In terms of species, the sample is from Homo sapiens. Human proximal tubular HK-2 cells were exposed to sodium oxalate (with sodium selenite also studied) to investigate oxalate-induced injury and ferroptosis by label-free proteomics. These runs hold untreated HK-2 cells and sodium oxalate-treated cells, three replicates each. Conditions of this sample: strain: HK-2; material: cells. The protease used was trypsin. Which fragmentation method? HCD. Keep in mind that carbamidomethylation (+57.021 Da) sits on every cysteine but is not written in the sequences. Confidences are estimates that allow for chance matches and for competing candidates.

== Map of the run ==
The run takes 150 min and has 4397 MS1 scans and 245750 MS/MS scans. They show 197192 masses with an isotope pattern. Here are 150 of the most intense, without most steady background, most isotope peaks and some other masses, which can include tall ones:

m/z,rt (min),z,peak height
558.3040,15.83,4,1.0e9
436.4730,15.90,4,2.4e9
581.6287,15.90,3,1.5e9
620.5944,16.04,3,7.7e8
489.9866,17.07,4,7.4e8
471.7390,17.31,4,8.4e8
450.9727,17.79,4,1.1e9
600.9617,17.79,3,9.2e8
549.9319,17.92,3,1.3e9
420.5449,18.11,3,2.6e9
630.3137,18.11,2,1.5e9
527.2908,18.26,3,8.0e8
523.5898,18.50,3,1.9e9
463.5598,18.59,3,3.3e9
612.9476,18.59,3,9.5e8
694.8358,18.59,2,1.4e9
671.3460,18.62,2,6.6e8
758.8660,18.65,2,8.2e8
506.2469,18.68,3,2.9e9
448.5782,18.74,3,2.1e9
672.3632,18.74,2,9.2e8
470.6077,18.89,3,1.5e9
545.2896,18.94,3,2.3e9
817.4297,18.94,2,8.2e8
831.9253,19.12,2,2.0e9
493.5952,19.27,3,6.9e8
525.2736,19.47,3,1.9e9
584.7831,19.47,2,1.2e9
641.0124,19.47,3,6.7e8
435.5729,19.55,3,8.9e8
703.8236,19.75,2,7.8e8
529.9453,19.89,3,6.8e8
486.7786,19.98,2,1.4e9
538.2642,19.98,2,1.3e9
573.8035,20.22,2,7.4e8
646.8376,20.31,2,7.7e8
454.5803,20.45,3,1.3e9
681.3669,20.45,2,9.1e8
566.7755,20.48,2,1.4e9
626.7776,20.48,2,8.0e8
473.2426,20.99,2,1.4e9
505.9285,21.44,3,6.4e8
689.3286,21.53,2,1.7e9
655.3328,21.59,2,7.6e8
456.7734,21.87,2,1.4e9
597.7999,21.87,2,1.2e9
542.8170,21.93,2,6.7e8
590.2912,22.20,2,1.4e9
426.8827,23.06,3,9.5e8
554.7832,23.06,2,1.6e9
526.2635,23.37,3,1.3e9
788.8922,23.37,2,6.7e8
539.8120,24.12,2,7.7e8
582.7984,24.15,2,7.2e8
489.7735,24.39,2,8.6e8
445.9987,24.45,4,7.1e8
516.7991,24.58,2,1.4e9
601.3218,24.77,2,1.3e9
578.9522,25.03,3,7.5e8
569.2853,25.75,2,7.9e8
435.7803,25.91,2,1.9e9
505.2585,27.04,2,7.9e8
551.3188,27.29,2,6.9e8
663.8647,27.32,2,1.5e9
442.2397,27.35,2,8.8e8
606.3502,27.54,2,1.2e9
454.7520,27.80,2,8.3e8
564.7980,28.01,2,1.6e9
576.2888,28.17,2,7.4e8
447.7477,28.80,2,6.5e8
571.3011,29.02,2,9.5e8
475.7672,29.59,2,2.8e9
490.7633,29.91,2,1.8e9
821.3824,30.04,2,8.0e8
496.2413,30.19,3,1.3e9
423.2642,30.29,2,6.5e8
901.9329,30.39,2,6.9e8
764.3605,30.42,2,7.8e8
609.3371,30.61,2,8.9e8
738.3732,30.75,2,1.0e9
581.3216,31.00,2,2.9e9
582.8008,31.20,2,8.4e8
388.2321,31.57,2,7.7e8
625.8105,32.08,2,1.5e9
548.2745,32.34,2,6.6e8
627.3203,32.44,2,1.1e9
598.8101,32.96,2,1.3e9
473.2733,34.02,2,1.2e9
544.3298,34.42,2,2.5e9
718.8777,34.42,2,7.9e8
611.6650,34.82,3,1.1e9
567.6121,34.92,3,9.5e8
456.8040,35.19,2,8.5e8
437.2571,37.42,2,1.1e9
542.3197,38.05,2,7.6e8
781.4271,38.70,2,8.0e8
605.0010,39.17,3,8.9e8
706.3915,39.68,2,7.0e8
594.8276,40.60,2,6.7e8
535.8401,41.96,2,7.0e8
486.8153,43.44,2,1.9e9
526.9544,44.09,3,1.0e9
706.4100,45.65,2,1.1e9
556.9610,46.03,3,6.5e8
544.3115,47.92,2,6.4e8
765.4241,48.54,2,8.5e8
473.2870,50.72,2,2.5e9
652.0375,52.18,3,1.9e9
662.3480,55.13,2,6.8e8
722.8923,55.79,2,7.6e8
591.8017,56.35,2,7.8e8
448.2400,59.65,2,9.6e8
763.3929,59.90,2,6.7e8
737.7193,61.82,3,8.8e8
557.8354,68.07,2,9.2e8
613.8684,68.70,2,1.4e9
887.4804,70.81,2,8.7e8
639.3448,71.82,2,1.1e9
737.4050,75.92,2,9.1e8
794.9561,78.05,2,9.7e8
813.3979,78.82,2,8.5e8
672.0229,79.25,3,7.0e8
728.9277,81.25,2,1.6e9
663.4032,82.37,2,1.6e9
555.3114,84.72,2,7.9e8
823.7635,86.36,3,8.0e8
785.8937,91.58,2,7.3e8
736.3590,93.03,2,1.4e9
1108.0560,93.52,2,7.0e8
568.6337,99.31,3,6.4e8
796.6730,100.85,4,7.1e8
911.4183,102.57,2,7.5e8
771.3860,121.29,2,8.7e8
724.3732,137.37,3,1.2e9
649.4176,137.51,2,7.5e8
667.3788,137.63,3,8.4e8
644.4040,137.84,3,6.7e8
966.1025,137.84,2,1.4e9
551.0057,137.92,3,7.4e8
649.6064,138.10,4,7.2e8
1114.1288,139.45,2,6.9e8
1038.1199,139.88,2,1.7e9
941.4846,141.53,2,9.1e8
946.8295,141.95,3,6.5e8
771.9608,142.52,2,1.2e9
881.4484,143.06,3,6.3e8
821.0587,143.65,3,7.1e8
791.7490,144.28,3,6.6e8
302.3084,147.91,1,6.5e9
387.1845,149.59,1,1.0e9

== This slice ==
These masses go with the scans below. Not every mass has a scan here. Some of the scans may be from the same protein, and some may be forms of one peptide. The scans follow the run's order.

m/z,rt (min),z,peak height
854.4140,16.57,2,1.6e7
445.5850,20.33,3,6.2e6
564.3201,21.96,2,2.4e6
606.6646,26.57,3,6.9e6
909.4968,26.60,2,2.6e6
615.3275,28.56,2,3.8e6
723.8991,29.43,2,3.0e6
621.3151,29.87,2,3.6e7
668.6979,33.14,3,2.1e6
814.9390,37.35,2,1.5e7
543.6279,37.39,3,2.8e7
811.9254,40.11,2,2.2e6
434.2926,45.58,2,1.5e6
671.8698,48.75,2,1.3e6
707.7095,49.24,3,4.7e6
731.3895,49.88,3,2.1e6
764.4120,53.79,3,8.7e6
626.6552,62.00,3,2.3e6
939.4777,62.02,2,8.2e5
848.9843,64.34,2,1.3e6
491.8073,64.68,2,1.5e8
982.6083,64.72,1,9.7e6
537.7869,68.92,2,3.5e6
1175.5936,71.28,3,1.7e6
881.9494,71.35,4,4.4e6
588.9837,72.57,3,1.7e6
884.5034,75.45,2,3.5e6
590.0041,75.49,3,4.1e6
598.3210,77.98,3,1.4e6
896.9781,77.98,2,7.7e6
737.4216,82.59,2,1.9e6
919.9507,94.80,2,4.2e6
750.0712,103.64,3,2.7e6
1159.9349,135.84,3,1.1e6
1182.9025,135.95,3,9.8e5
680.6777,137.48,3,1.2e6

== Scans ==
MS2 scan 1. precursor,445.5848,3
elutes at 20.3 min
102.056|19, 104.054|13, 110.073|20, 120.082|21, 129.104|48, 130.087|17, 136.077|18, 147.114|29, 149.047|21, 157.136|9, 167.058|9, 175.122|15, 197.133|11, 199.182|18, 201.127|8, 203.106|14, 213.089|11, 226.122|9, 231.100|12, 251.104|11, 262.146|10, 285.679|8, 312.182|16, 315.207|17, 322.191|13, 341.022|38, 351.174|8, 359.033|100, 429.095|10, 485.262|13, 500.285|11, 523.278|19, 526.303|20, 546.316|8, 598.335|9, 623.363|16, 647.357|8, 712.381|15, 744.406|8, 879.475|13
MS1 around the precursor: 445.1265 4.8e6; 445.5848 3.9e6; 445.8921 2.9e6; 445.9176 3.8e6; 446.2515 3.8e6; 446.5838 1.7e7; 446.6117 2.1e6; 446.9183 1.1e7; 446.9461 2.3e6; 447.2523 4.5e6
Proposed sequence: AIHYINPPNPAK
Certainty: 99%
Other possibilities: none
From: mRNA export factor RAE1 (RAE1, P78406)
Marked peaks: 110.073 = imm H; 129.104 = y1-H2O; 130.087 = y1-NH3; 136.077 = imm Y; 147.114 = y1; 157.136 = a2; 201.127 = y2-NH3; 312.182 = y6 2+; 315.207 = y3; 322.191 = b3; 485.262 = b4; 526.303 = y5; 598.335 = b5; 623.363 = y6; 712.381 = b6

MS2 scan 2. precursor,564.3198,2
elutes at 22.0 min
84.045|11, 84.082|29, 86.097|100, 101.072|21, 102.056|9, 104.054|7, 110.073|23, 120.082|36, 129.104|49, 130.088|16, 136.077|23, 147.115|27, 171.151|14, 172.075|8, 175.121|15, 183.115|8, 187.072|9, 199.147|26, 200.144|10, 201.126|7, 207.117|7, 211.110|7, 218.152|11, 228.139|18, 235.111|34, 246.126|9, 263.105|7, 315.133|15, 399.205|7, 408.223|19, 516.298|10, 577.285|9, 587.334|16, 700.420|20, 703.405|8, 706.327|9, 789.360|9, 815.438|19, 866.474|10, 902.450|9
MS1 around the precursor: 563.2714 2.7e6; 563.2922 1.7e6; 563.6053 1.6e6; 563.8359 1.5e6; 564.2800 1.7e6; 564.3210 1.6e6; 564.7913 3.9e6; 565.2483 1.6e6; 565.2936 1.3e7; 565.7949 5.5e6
Proposed sequence: QADIIGK[Carbamyl]PSR
Certainty: 60%
Other possibilities: none
From: Glycerol-3-phosphate phosphatase (PGP, A6NDG6), if the peptide is right
Marked peaks: 84.045 = imm Q-NH3; 86.097 = imm L/I; 101.072 = a1; 175.121 = y1; 315.133 = b3; 587.334 = y5; 700.420 = y6; 866.474 = b8

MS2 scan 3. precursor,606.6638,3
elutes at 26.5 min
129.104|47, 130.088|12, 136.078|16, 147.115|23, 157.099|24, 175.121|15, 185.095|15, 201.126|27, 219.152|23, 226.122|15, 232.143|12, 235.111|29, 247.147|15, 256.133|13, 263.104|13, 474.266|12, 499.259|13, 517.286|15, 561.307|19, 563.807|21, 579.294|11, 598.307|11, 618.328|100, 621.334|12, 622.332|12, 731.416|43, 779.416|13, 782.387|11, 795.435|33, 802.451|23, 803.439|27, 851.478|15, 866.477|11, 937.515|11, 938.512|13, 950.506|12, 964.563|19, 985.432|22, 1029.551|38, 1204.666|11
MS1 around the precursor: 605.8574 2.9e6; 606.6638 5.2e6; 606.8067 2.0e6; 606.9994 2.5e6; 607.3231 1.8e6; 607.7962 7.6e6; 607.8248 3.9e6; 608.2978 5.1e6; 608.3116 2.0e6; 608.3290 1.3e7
Proposed sequence: DKQNKPTGFALGSIEGR
Certainty: 90%
Other possibilities: none
From: mRNA export factor RAE1 (RAE1, P78406)
Marked peaks: 175.121 = y1; 226.122 = b2-H2O; 232.143 = y2; 235.111 = b4-NH3 2+; 256.133 = int(PTG); 561.307 = y5; 618.328 = y6; 731.416 = y7; 779.416 = y15-NH3 2+; 802.451 = y8

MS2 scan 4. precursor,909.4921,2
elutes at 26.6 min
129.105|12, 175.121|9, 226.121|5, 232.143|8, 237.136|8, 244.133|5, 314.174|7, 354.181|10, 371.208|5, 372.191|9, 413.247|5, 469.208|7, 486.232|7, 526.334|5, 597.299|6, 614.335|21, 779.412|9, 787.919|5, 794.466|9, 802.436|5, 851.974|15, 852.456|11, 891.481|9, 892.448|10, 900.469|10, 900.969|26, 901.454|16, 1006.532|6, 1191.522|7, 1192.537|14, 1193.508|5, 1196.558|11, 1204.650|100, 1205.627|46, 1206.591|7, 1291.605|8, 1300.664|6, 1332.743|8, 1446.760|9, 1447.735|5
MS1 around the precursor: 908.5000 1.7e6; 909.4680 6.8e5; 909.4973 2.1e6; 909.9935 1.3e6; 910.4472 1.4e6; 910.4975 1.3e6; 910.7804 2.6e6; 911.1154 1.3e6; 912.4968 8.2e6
Same neutral mass as scan 3, at another charge and at about the same time. Shared peaks include that scan's y1, y2 and y8.
Proposed sequence: DKQNKPTGFALGSIEGR
Certainty: 99%
Other possibilities: none
From: mRNA export factor RAE1 (RAE1, P78406)
Marked peaks: 175.121 = y1; 226.121 = b2-H2O; 232.143 = y2; 244.133 = b2; 354.181 = b3-H2O; 371.208 = int(KQN); 372.191 = b3; 469.208 = b4-NH3; 486.232 = b4; 597.299 = b5-NH3; 614.335 = b5; 779.412 = y15-NH3 2+; 787.919 = y15 2+; 802.436 = y8; 851.974 = y16 2+; 900.469 = precursor-H2O 2+; 900.969 = precursor-NH3 2+; 1006.532 = y10; 1204.650 = y12; 1332.743 = y13; 1446.760 = y14

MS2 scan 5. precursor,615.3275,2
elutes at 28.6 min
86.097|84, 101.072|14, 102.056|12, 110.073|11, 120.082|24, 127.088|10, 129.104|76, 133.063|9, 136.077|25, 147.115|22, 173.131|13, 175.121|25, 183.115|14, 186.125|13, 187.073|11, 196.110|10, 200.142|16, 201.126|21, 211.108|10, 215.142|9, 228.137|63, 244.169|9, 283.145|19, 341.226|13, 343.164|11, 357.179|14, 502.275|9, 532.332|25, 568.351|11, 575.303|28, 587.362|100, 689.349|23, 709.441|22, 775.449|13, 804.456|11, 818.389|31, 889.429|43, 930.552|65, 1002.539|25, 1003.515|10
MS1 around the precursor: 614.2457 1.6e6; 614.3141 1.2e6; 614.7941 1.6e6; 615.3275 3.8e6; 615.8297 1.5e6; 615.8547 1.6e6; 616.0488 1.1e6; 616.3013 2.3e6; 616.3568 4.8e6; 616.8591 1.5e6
Proposed sequence: LNLAENPAMTR
Certainty: 99%
Other possibilities: none
From: Armadillo repeat-containing X-linked protein 3 (ARMCX3, Q9UH62)
Marked peaks: 86.097 = imm L/I; 102.056 = imm E; 175.121 = y1; 200.142 = a2; 211.108 = b2-NH3; 228.137 = b2; 283.145 = int(NPA); 341.226 = b3; 575.303 = y5; 689.349 = y6; 818.389 = y7; 889.429 = y8

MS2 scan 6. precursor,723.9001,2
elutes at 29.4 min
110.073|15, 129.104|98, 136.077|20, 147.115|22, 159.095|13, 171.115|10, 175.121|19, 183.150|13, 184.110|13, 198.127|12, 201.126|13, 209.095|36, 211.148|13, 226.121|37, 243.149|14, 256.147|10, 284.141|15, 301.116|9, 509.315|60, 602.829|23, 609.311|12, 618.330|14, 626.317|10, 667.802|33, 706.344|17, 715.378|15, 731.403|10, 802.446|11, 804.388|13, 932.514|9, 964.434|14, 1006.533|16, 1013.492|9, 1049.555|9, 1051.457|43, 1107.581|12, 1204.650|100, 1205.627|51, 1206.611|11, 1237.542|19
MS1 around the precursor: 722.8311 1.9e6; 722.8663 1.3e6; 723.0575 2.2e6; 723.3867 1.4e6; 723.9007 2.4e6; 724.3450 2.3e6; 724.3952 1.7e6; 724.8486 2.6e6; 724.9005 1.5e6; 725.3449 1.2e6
Relative to scan 3, the neutral mass is about 371.18 Da lighter. Shared peaks include scan 3's y1, y6 and y8.
Proposed sequence: NKPTGFALGSIEGR
Certainty: 99%
Other possibilities: none
From: mRNA export factor RAE1 (RAE1, P78406)
Marked peaks: 175.121 = y1; 226.121 = b2-NH3; 243.149 = b2; 602.829 = y12 2+; 618.330 = y6; 715.378 = precursor-NH3 2+; 802.446 = y8; 1006.533 = y10; 1107.581 = y11; 1204.650 = y12

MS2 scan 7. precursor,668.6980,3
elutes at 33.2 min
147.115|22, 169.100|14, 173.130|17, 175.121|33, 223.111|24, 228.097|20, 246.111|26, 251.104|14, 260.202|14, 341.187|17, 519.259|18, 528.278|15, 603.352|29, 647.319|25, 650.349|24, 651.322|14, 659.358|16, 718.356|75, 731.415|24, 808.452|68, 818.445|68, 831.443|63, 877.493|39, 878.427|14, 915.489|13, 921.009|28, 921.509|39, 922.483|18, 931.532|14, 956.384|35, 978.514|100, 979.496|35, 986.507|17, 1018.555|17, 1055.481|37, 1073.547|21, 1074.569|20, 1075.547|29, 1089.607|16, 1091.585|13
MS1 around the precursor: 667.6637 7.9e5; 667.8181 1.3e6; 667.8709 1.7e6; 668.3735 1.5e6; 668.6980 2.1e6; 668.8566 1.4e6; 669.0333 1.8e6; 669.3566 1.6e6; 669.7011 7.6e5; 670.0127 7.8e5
Proposed sequence: YSSNRPPIASLSQTEVVR
Certainty: 99%
Other possibilities: none
From: Kinesin-like protein KIF14 (KIF14, Q15058)
Marked peaks: 175.121 = y1; 223.111 = a2; 251.104 = b2; 528.278 = b10-H2O 2+; 603.352 = y5; 731.415 = y6; 818.445 = y7; 877.493 = y16 2+; 915.489 = b17 2+; 921.009 = y17 2+; 921.509 = y17 2+ iso1; 931.532 = y8; 986.507 = b9; 1018.555 = y9; 1073.547 = b10; 1089.607 = y10

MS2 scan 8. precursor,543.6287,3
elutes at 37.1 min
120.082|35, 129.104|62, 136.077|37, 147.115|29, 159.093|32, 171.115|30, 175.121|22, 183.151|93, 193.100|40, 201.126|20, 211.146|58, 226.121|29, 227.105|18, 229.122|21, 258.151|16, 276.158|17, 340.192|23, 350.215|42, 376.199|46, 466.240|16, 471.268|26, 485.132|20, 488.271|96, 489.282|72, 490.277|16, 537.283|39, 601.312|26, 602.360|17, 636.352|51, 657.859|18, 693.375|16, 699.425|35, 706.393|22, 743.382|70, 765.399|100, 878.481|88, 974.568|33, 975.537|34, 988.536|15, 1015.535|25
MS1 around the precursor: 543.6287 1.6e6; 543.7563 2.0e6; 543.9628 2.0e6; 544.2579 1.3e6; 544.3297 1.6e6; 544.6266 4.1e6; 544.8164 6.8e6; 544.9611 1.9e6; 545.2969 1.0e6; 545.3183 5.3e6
Proposed sequence: GSVAIWSGKPPICEK
Certainty: 99%
Other possibilities: none
From: Membrane cofactor protein (CD46, P15529)
Marked peaks: 129.104 = y1-H2O; 147.115 = y1; 159.093 = imm W; 226.121 = b3-H2O; 258.151 = y2-H2O; 276.158 = y2; 601.312 = y10 2+; 657.859 = y11 2+; 693.375 = y12 2+; 743.382 = y6; 1015.535 = y9

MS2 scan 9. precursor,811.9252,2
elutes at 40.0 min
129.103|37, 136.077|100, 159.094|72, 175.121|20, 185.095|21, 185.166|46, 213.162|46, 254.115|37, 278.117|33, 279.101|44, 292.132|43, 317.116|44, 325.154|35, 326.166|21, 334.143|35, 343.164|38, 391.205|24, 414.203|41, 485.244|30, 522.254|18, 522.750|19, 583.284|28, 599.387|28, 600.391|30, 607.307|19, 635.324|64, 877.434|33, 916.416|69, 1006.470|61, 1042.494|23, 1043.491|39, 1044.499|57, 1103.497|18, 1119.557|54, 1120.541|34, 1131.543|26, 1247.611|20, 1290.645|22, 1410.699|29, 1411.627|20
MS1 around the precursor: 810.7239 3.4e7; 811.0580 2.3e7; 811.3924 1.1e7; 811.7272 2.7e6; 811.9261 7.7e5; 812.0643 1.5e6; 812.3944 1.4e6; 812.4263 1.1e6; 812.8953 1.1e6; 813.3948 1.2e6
Proposed sequence: IVYQLENQPSEFR
Certainty: 99%
Other possibilities: none
From: mRNA export factor RAE1 (RAE1, P78406)
Marked peaks: 136.077 = imm Y; 175.121 = y1; 185.166 = a2; 213.162 = b2; 391.205 = int(VYQ); 485.244 = int(QLEN); 635.324 = y5; 877.434 = y7; 1006.470 = y8; 1119.557 = y9; 1247.611 = y10

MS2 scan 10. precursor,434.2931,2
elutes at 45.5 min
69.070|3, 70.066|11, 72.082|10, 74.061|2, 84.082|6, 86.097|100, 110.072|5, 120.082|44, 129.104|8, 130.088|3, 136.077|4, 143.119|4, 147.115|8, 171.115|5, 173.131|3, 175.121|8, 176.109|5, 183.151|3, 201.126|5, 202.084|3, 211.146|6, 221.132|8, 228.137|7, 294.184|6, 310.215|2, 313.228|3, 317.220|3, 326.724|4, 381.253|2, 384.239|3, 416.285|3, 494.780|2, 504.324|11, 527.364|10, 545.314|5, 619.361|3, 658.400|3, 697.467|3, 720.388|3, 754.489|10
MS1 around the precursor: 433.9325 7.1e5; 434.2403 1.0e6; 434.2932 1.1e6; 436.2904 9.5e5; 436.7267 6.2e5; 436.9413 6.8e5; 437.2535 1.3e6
Proposed sequence: LGGLPIVAK
Certainty: 99%
Other possibilities: none
From: Armadillo repeat-containing X-linked protein 3 (ARMCX3, Q9UH62)
Marked peaks: 70.066 = imm P; 72.082 = imm V; 84.082 = imm K-NH3; 86.097 = imm L/I; 129.104 = y1-H2O; 130.088 = y1-NH3; 143.119 = a2; 147.115 = y1; 171.115 = b2; 183.151 = int(LP-CO); 201.126 = y2-NH3; 211.146 = int(LP); 228.137 = b3; 310.215 = int(PIV); 317.220 = y3; 381.253 = int(GLPI); 527.364 = y5; 697.467 = y7; 754.489 = y8

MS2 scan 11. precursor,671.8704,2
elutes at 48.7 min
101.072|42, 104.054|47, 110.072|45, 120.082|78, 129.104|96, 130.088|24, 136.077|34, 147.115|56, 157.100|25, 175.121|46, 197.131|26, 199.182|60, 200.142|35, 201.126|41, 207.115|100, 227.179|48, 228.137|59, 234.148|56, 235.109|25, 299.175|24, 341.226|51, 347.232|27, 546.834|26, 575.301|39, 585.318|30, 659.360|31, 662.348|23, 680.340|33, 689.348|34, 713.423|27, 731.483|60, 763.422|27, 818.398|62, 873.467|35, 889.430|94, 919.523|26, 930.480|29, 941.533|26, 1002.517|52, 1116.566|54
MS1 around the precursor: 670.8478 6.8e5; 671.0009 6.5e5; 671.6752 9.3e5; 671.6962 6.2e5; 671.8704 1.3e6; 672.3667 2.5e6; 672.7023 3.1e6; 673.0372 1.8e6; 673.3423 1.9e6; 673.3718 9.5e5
Relative to scan 5, this peptide measures about 113.09 Da heavier. Shared peaks include scan 5's y1, y5, y6, y7 and y8. Shifted by that mass: scan 5's b2 to 341.226 (b3 here).
Proposed sequence: LLNLAENPAMTR
Certainty: 99%
Other possibilities: none
From: Armadillo repeat-containing X-linked protein 3 (ARMCX3, Q9UH62)
Marked peaks: 104.054 = imm M; 175.121 = y1; 199.182 = a2; 227.179 = b2; 299.175 = int(NLA); 341.226 = b3; 575.301 = y5; 689.348 = y6; 818.398 = y7; 889.430 = y8; 1002.517 = y9; 1116.566 = y10

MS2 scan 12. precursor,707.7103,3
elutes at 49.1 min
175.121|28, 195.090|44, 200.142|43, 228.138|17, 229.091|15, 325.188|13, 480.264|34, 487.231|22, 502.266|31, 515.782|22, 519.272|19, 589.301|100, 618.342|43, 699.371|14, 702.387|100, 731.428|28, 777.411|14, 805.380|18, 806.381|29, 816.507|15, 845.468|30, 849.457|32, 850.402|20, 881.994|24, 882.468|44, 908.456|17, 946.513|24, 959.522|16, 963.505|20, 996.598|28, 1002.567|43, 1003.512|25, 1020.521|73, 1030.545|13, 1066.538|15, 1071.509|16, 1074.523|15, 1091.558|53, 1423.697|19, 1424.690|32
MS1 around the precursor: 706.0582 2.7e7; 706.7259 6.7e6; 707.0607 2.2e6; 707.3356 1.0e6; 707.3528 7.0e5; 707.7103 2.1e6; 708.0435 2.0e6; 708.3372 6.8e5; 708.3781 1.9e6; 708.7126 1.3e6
Proposed sequence: GHPNIVINNAAGNFISPTER
Certainty: 99%
Other possibilities: none
From: 2,4-dienoyl-CoA reductase [(3E)-enoyl-CoA-producing], mitochondrial (DECR1, Q16698)
Marked peaks: 175.121 = y1; 195.090 = b2; 200.142 = int(NI-CO); 228.138 = int(NI); 325.188 = int(PNI); 480.264 = b9 2+; 502.266 = y4; 515.782 = b10 2+; 519.272 = b5; 589.301 = y5; 618.342 = b6; 702.387 = y6; 731.428 = b7; 845.468 = b8; 849.457 = y7; 959.522 = b9; 963.505 = y8; 1020.521 = y9; 1030.545 = b10; 1074.523 = y10-NH3; 1091.558 = y10

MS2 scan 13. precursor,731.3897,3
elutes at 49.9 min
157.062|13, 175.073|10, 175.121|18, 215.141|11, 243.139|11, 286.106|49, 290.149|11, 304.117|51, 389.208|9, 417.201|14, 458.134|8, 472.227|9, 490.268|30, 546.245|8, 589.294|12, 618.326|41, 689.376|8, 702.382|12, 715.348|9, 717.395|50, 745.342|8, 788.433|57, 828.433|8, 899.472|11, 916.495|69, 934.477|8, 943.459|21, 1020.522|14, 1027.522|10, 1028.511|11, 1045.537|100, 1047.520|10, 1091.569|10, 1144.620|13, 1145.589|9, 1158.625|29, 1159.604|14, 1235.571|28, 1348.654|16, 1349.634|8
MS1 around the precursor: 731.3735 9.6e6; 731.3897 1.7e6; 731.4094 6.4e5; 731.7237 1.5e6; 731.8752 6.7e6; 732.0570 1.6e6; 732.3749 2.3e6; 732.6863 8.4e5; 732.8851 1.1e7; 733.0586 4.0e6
Relative to scan 12, the neutral mass is about 71.04 Da heavier. Shared peaks include that scan's y1, y5, y6, y9 and y10. Shifted by that mass: that scan's b6 to 689.376 (b7 here), b8 to 916.495 (b9 here).
Proposed sequence: AGHPNIVINNAAGNFISPTER
Certainty: 90%
Other possibilities: none
From: 2,4-dienoyl-CoA reductase [(3E)-enoyl-CoA-producing], mitochondrial (DECR1, Q16698)
Marked peaks: 175.121 = y1; 589.294 = y5; 689.376 = b7; 702.382 = y6; 899.472 = b9-NH3; 916.495 = b9; 1020.522 = y9; 1091.569 = y10

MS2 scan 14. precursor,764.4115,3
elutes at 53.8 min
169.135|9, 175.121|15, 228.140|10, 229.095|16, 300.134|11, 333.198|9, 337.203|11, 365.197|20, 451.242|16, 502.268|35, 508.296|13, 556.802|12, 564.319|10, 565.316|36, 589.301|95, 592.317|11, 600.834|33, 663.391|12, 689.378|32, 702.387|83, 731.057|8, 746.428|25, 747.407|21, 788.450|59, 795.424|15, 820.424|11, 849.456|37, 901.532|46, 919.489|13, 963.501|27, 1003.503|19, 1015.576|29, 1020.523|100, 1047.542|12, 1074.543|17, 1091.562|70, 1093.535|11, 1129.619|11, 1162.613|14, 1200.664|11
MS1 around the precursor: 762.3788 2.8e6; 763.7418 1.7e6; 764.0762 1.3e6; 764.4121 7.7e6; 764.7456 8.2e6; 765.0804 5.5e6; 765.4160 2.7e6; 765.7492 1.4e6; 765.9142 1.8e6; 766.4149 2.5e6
Against scan 13, the neutral mass is about 99.07 Da heavier. The peaks in common include that scan's y1, y5, y6, y9 and y10. Shifted by that mass: scan 13's b7 to 788.450 (b8 here), b9 to 1015.576 (b10 here).
Proposed sequence: VAGHPNIVINNAAGNFISPTER
Certainty: 99%
Other possibilities: none
From: 2,4-dienoyl-CoA reductase [(3E)-enoyl-CoA-producing], mitochondrial (DECR1, Q16698)
Marked peaks: 175.121 = y1; 228.140 = b3; 229.095 = int(NN); 300.134 = int(NNA); 337.203 = a4; 365.197 = b4; 502.268 = y4; 508.296 = b10 2+; 556.802 = b11-NH3 2+; 565.316 = b11 2+; 589.301 = y5; 592.317 = b12-NH3 2+; 600.834 = b12 2+; 689.378 = b7; 702.387 = y6; 788.450 = b8; 795.424 = b16 2+; 849.456 = y7; 901.532 = b9; 963.501 = y8; 1003.503 = y9-NH3; 1015.576 = b10; 1020.523 = y9; 1074.543 = y10-NH3; 1091.562 = y10; 1129.619 = b11; 1200.664 = b12

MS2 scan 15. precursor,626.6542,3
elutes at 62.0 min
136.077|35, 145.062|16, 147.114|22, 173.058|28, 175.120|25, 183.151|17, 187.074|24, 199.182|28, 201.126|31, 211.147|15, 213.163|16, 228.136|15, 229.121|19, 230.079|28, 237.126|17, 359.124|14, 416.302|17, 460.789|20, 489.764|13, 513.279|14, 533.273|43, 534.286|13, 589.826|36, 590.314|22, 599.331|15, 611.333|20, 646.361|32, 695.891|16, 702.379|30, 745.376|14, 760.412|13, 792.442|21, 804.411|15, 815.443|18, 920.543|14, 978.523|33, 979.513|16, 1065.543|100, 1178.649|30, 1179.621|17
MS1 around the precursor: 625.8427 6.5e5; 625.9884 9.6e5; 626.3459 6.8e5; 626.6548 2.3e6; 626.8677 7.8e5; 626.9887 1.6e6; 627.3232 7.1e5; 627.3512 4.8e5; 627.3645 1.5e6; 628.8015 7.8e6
Proposed sequence: DGGEEVLISGEFNDLRK
Certainty: 99%
Other possibilities: none
From: 2,4-dienoyl-CoA reductase [(3E)-enoyl-CoA-producing], mitochondrial (DECR1, Q16698)
Marked peaks: 145.062 = a2; 147.114 = y1; 173.058 = b2; 230.079 = b3; 359.124 = b4; 416.302 = y3; 489.764 = y8 2+; 533.273 = y9 2+; 589.826 = y10 2+; 646.361 = y11 2+; 695.891 = y12 2+; 760.412 = y13 2+; 792.442 = y6; 978.523 = y8; 1065.543 = y9

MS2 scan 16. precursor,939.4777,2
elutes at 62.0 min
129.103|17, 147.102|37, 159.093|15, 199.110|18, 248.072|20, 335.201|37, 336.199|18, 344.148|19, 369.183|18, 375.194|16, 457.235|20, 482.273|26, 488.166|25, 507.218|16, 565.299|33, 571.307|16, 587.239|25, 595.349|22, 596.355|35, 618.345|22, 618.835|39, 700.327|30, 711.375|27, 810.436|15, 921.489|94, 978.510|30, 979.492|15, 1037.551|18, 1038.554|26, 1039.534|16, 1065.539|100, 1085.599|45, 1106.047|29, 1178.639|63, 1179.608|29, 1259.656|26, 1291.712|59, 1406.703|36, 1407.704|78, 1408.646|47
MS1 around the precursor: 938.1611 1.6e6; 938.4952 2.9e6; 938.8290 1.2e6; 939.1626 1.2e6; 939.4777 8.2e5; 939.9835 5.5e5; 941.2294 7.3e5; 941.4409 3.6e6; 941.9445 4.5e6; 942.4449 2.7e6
Proposed sequence: DGGEEVLISGEFNDLRK
Certainty: 90%
Other possibilities: none
From: 2,4-dienoyl-CoA reductase [(3E)-enoyl-CoA-producing], mitochondrial (DECR1, Q16698)
Marked peaks: 129.103 = y1-H2O; 488.166 = b5; 587.239 = b6; 700.327 = b7; 921.489 = y7; 978.510 = y8; 1065.539 = y9; 1178.639 = y10; 1291.712 = y11

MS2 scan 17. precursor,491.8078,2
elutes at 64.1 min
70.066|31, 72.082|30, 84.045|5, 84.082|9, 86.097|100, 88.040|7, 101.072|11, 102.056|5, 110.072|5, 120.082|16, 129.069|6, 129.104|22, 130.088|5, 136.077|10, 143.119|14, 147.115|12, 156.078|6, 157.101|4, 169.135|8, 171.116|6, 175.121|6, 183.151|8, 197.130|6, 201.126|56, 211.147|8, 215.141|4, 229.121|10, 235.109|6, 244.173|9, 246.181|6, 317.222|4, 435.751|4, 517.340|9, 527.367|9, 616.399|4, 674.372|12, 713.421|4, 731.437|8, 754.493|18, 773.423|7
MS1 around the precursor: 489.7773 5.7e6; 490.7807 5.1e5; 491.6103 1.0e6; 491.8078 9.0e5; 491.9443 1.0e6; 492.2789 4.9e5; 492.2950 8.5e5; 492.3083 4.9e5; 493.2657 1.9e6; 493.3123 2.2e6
Relative to scan 10, this peptide measures about 115.03 Da heavier. The peaks in common include scan 10's y1, y3 and y8.
Proposed sequence: DLGGLPIVAK
Certainty: 90%
Other possibilities: none
From: Armadillo repeat-containing X-linked protein 3 (ARMCX3, Q9UH62)
Marked peaks: 70.066 = imm P; 72.082 = imm V; 86.097 = imm L/I; 88.040 = a1; 129.104 = y1-H2O; 130.088 = y1-NH3; 147.115 = y1; 201.126 = a2; 229.121 = b2; 317.222 = y3; 754.493 = y8

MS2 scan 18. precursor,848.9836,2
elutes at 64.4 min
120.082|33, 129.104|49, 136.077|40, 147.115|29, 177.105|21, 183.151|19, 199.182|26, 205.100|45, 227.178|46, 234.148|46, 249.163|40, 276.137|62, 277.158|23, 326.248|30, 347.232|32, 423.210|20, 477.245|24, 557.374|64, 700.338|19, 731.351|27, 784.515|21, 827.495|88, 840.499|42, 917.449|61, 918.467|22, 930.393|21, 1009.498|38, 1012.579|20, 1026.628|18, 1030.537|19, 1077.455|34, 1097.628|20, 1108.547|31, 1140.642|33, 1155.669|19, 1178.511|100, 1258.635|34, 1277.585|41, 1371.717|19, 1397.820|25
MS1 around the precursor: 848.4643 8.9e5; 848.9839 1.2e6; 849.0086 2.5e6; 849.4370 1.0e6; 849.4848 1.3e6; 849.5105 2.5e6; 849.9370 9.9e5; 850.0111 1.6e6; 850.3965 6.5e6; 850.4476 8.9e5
Proposed sequence: LIVLNNLSVNAENQR
Certainty: 90%
Other possibilities: none
From: Armadillo repeat-containing X-linked protein 3 (ARMCX3, Q9UH62)
Marked peaks: 199.182 = a2; 227.178 = b2; 326.248 = b3; 731.351 = y6; 917.449 = y8; 1030.537 = y9; 1258.635 = y11; 1371.717 = y12

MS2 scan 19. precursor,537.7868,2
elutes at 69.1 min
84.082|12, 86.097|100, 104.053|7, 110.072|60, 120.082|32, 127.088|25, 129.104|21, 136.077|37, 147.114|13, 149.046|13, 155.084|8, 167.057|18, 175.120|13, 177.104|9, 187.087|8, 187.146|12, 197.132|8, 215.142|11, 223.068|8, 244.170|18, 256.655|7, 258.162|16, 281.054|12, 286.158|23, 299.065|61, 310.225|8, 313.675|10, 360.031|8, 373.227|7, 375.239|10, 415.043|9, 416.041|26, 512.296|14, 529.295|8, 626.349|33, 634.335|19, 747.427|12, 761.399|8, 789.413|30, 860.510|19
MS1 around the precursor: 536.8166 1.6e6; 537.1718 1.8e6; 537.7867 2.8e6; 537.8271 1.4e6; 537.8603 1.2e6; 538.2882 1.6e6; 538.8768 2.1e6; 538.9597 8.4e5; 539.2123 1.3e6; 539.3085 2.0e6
Proposed sequence: VWYPPWAR
Certainty: 98%
Other possibilities: none
From: Armadillo repeat-containing X-linked protein 3 (ARMCX3, Q9UH62)
Marked peaks: 136.077 = imm Y; 175.120 = y1; 258.162 = a2; 286.158 = b2; 313.675 = y5 2+; 529.295 = y4; 626.349 = y5; 789.413 = y6

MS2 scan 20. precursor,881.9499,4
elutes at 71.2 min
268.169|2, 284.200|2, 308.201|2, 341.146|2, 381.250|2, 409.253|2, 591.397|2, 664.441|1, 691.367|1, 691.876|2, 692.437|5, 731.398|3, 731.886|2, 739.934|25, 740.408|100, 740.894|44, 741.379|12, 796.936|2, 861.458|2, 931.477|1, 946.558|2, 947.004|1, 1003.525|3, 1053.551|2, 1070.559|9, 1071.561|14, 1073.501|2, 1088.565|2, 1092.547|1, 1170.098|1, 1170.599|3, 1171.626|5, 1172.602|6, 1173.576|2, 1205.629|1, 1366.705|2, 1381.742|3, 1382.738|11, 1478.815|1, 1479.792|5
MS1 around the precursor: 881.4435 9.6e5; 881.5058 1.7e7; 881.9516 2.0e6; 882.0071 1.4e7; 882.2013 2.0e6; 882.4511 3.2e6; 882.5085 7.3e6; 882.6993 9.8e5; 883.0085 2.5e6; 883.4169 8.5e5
Proposed sequence: SNGTNTSAPQDIYAVNGIAFHPVHGTLATVGSDGR
Certainty: 60%
Other possibilities: none
From: mRNA export factor RAE1 (RAE1, P78406), if the peptide is right
Marked peaks: 931.477 = y27 3+; 1003.525 = y20 2+; 1088.565 = y22 2+; 1170.098 = y23 2+; 1170.599 = y12; 1366.705 = y14

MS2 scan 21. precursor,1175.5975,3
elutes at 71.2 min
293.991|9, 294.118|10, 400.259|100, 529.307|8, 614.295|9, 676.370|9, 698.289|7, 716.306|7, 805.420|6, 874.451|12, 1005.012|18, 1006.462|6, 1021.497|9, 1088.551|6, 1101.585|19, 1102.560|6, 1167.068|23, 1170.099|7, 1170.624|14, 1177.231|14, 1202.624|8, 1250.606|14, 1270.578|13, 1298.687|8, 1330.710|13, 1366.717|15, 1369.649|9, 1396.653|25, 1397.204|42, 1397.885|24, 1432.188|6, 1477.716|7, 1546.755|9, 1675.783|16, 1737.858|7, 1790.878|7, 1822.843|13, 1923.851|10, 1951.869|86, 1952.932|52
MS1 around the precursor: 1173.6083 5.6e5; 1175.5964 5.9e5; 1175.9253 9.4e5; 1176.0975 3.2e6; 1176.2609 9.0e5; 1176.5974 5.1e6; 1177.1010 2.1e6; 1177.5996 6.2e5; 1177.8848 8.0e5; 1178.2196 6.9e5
Proposed sequence: SNGTNTSAPQDIYAVNGIAFHPVHGTLATVGSDGR
Certainty: 60%
Other possibilities: none
From: mRNA export factor RAE1 (RAE1, P78406), if the peptide is right
Marked peaks: 1088.551 = y22 2+; 1170.099 = y23 2+; 1366.717 = y14; 1675.783 = b34 2+

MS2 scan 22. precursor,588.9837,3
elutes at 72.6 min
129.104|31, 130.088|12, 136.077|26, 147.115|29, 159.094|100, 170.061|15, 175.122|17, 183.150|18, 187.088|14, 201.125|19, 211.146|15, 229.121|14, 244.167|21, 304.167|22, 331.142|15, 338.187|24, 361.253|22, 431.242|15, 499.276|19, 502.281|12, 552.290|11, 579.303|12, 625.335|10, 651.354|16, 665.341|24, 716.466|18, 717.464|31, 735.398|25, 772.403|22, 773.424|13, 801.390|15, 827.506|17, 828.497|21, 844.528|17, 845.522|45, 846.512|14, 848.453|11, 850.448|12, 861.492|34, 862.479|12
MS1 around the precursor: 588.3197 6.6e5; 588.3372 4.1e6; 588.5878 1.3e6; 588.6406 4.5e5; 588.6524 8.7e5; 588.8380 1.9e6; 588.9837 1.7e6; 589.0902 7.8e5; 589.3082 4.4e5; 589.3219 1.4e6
Proposed sequence: SGGHTPKALPGPGGSM[Oxidation]GLK
Certainty: 30%
Other possibilities: none
From: B-cell CLL/lymphoma 9 protein (BCL9, O00512), if the peptide is right
Marked peaks: 129.104 = y1-H2O; 130.088 = y1-NH3; 147.115 = y1; 579.303 = b13 2+; 665.341 = b7; 773.424 = y16-H2O 2+; 801.390 = y9-H2O

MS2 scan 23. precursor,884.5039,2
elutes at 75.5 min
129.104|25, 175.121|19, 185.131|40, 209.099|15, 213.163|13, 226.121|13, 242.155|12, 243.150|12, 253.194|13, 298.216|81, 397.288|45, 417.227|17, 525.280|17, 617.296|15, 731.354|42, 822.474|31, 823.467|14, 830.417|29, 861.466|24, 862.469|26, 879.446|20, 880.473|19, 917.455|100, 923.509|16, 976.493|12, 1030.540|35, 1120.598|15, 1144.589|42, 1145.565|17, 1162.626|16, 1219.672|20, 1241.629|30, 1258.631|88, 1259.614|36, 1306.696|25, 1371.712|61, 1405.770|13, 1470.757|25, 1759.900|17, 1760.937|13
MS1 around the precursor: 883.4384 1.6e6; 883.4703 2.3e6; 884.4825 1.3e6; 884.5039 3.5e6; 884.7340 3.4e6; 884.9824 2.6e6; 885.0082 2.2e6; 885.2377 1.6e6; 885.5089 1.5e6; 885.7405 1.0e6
Relative to scan 18, this peptide measures about 71.04 Da heavier. The peaks in common include scan 18's y6, y8, y9, y11 and y12. Moved by the same mass: scan 18's b2 to 298.216 (b3 here), b3 to 397.288 (b4 here).
Proposed sequence: ALIVLNNLSVNAENQR
Certainty: 99%
Other possibilities: none
From: Armadillo repeat-containing X-linked protein 3 (ARMCX3, Q9UH62)
Marked peaks: 175.121 = y1; 185.131 = b2; 213.163 = int(IV); 298.216 = b3; 397.288 = b4; 417.227 = y3; 731.354 = y6; 830.417 = y7; 917.455 = y8; 1030.540 = y9; 1144.589 = y10; 1258.631 = y11; 1371.712 = y12

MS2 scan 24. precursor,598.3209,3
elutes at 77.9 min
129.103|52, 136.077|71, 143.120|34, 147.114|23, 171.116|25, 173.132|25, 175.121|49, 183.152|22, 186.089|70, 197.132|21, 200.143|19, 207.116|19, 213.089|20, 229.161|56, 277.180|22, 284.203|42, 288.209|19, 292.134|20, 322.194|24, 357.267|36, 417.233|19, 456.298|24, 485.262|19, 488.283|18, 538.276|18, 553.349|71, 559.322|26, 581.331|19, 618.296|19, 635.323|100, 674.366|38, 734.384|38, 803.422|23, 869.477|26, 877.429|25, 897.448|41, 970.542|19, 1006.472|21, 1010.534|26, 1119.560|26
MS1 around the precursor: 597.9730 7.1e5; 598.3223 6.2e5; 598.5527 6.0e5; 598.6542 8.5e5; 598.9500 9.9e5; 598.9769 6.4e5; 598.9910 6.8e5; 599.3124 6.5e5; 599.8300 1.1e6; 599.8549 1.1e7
Relative to scan 9, this peptide measures about 170.11 Da heavier. The peaks in common include that scan's y1, y5, y7, y8 and y9.
Proposed sequence: GLIVYQLENQPSEFR
Certainty: 99%
Other possibilities: none
From: mRNA export factor RAE1 (RAE1, P78406)
Marked peaks: 136.077 = imm Y; 143.120 = a2; 171.116 = b2; 175.121 = y1; 284.203 = b3; 322.194 = y2; 618.296 = y5-NH3; 635.323 = y5; 877.429 = y7; 1006.472 = y8; 1119.560 = y9

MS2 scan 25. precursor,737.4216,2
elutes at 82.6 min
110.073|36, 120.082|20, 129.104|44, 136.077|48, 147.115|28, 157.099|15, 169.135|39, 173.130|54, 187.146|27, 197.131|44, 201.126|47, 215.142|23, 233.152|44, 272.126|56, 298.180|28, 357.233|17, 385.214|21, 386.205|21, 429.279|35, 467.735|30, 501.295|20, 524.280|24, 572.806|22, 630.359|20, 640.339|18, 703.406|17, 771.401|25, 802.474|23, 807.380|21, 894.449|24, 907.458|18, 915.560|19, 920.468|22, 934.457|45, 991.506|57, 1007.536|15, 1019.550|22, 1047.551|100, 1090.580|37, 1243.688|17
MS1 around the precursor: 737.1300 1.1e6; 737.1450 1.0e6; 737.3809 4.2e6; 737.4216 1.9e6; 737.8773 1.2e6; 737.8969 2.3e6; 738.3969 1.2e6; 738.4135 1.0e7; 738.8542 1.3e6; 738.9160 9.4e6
Proposed sequence: ITDTQLVNSLLEK
Certainty: 90%
Other possibilities: none
From: RRP12-like protein (RRP12, Q5JTH9)
Marked peaks: 129.104 = y1-H2O; 147.115 = y1; 187.146 = a2; 197.131 = b2-H2O; 215.142 = b2; 703.406 = y6; 802.474 = y7; 915.560 = y8

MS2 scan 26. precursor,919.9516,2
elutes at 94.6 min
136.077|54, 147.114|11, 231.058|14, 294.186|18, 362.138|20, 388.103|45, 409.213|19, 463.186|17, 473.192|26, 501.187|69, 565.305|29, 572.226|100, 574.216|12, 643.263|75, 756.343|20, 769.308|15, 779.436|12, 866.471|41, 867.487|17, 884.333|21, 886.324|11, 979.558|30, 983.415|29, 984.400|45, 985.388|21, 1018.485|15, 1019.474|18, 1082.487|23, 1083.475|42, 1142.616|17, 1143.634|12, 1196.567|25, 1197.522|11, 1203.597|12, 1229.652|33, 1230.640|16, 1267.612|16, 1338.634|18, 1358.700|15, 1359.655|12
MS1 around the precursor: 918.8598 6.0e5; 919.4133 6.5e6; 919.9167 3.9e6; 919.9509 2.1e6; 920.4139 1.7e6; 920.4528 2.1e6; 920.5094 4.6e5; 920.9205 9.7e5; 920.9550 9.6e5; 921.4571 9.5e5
Proposed sequence: DTYTESYISTIGVDFK
Certainty: 99%
Other possibilities: none
From: Ras-related protein Rab-1B (RAB1B, Q9H0U4) (or a close relative)
Marked peaks: 136.077 = imm Y; 147.114 = y1; 294.186 = y2; 362.138 = b3-H2O; 409.213 = y3; 463.186 = b4-H2O; 565.305 = y5; 779.436 = y7; 866.471 = y8; 979.558 = y9; 1142.616 = y10; 1229.652 = y11; 1358.700 = y12

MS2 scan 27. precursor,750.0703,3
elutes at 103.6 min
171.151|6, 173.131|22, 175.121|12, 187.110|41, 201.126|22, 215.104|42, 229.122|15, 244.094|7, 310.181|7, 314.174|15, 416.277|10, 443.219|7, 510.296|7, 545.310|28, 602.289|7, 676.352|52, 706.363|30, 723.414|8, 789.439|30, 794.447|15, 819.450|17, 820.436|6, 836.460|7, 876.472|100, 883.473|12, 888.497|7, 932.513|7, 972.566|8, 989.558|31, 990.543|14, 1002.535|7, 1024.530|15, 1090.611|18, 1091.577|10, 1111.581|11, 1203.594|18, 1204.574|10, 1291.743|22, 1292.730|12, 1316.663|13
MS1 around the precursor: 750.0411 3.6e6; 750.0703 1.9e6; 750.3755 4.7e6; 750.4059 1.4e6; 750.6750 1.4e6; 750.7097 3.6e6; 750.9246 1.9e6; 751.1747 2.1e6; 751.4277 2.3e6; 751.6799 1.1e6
Proposed sequence: TVMVGDRLDTDILLGATCGLK
Certainty: 90%
Other possibilities: none
From: Glycerol-3-phosphate phosphatase (PGP, A6NDG6)
Marked peaks: 173.131 = a2; 201.126 = b2; 602.289 = b11 2+; 706.363 = y7; 819.450 = y8; 932.513 = y9; 1024.530 = y19 2+; 1203.594 = b11; 1316.663 = b12

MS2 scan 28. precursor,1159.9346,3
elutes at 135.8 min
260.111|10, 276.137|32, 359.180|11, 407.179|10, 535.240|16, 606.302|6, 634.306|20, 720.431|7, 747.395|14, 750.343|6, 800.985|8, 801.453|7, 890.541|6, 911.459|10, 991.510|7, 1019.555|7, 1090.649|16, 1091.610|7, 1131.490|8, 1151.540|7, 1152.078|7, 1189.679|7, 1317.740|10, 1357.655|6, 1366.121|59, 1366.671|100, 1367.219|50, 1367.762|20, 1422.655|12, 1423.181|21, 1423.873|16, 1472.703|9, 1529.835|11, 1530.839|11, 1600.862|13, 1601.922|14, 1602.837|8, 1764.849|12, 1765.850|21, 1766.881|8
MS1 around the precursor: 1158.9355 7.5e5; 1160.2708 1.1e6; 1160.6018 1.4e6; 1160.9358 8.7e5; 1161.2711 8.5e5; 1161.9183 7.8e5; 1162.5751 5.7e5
Proposed sequence: FQMQVLPQCGHAVHEDAPDKVAEAVATFLIR
Certainty: 90%
Other possibilities: none
From: Protein phosphatase methylesterase 1 (PPME1, Q9Y570)
Marked peaks: 276.137 = b2; 407.179 = b3; 535.240 = b4; 634.306 = b5; 720.431 = y6; 747.395 = b6; 890.541 = y8; 991.510 = y18 2+; 1090.649 = y10; 1189.679 = y11; 1357.655 = y25-NH3 2+

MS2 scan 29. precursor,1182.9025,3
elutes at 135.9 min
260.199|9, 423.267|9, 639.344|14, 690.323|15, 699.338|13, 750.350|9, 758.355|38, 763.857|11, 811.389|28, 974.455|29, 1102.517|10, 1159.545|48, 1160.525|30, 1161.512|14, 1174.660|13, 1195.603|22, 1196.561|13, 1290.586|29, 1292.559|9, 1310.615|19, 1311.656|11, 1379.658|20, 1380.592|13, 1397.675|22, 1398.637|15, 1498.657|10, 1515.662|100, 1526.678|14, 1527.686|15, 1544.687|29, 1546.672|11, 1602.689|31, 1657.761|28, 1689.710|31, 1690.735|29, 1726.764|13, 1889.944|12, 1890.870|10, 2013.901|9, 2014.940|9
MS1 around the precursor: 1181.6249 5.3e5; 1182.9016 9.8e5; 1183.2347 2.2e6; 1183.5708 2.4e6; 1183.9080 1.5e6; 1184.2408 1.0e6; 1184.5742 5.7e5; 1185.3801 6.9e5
Proposed sequence: ALLSVMDDHNVDSFISLSSPQMGQYGDTDYLK
Certainty: 90%
Other possibilities: none
From: Lysosomal thioesterase PPT2 (PPT2, Q9UMR5)
Marked peaks: 260.199 = y2; 423.267 = y3; 639.344 = y5; 690.323 = b13-H2O 2+; 699.338 = b13 2+; 758.355 = y13 2+; 763.857 = b14-H2O 2+; 811.389 = y7; 974.455 = y8; 1102.517 = y9; 1159.545 = y10; 1195.603 = b11; 1290.586 = y11; 1310.615 = b12; 1379.658 = b13-H2O; 1380.592 = b13-NH3; 1498.657 = y13-NH3; 1515.662 = y13; 1526.678 = b14-H2O; 1527.686 = b14-NH3; 1544.687 = b14; 1602.689 = y14; 1657.761 = b15; 1689.710 = y15; 2014.940 = b19-NH3

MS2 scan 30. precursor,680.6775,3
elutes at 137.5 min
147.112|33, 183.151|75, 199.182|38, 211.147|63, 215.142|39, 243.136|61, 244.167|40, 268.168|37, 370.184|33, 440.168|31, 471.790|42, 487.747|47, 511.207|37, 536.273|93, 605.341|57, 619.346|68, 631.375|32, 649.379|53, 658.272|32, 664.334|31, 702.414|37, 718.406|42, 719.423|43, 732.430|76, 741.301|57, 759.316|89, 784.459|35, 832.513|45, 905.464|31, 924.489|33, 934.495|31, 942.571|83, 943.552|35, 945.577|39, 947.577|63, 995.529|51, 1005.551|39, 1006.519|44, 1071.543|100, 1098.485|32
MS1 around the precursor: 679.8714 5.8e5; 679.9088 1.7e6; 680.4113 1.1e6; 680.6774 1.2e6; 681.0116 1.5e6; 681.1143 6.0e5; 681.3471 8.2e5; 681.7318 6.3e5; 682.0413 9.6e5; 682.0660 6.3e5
Proposed sequence: NATNVEQAFMTMAAEIKK[Carbamyl]
Certainty: 20%
Other possibilities: NATNVEQAFMTMAAEIK[Carbamyl]K (confidence 20%)
Same sequence; the site is what is uncertain.
From: Ras-related protein Rab-1B (RAB1B, Q9H0U4) (or a close relative), if the peptide is right
Marked peaks (first sequence): 631.375 = y5; 702.414 = y6; 934.495 = y8

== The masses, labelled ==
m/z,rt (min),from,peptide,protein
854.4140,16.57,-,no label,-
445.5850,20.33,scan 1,AIHYINPPNPAK,RAE1
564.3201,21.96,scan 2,QADIIGK[Carbamyl]PSR (uncertain),"PGP, if the peptide is right"
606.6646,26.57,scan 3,DKQNKPTGFALGSIEGR,RAE1
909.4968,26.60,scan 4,DKQNKPTGFALGSIEGR,RAE1
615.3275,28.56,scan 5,LNLAENPAMTR,ARMCX3
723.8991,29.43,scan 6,NKPTGFALGSIEGR,RAE1
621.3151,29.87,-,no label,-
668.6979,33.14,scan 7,YSSNRPPIASLSQTEVVR,KIF14
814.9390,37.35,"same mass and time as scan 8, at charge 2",GSVAIWSGKPPICEK,CD46
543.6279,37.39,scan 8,GSVAIWSGKPPICEK,CD46
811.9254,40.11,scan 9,IVYQLENQPSEFR,RAE1
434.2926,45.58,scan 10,LGGLPIVAK,ARMCX3
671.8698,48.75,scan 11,LLNLAENPAMTR,ARMCX3
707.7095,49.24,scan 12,GHPNIVINNAAGNFISPTER,DECR1
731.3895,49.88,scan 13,AGHPNIVINNAAGNFISPTER,DECR1
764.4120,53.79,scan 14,VAGHPNIVINNAAGNFISPTER,DECR1
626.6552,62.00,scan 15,DGGEEVLISGEFNDLRK,DECR1
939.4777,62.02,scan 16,DGGEEVLISGEFNDLRK,DECR1
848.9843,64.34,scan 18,LIVLNNLSVNAENQR,ARMCX3
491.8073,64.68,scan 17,DLGGLPIVAK,ARMCX3
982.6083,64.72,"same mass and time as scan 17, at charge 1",DLGGLPIVAK,ARMCX3
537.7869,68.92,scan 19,VWYPPWAR,ARMCX3
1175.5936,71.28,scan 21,SNGTNTSAPQDIYAVNGIAFHPVHGTLATVGSDGR (uncertain),"RAE1, if the peptide is right"
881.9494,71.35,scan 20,SNGTNTSAPQDIYAVNGIAFHPVHGTLATVGSDGR (uncertain),"RAE1, if the peptide is right"
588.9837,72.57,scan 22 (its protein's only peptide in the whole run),SGGHTPKALPGPGGSM[Oxidation]GLK (only a guess),"BCL9, if the peptide is right (rests on one peptide)"
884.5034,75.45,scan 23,ALIVLNNLSVNAENQR,ARMCX3
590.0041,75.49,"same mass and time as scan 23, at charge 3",ALIVLNNLSVNAENQR,ARMCX3
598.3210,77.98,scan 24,GLIVYQLENQPSEFR,RAE1
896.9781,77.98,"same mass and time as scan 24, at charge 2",GLIVYQLENQPSEFR,RAE1
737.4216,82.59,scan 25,ITDTQLVNSLLEK,RRP12
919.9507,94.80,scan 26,DTYTESYISTIGVDFK,RAB1B (or a close relative)
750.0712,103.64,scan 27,TVMVGDRLDTDILLGATCGLK,PGP
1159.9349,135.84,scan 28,FQMQVLPQCGHAVHEDAPDKVAEAVATFLIR,PPME1
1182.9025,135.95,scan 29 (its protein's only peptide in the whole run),ALLSVMDDHNVDSFISLSSPQMGQYGDTDYLK,PPT2 (rests on one peptide)
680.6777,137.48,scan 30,NATNVEQAFMTMAAEIKK[Carbamyl] (only a guess),"RAB1B (or a close relative), if the peptide is right"

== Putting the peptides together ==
- Scans 1, 3, 4, 6, 9 and 24: 5 peptides of mRNA export factor RAE1 (RAE1, P78406). These scans cover residues 191-205, 223-239 and 241-252 of its 368 residues. Scans 20 and 21 may belong here too.
- Scans 5, 10, 11, 17, 18, 19 and 23: 7 peptides of Armadillo repeat-containing X-linked protein 3 (ARMCX3, Q9UH62). These scans cover residues 74-81, 161-170, 183-198 and 267-278 of its 379 residues.
- Scans 12, 13, 14, 15 and 16: 4 peptides of 2,4-dienoyl-CoA reductase [(3E)-enoyl-CoA-producing], mitochondrial (DECR1, Q16698). These scans cover residues 134-155 and 300-316 of its 335 residues.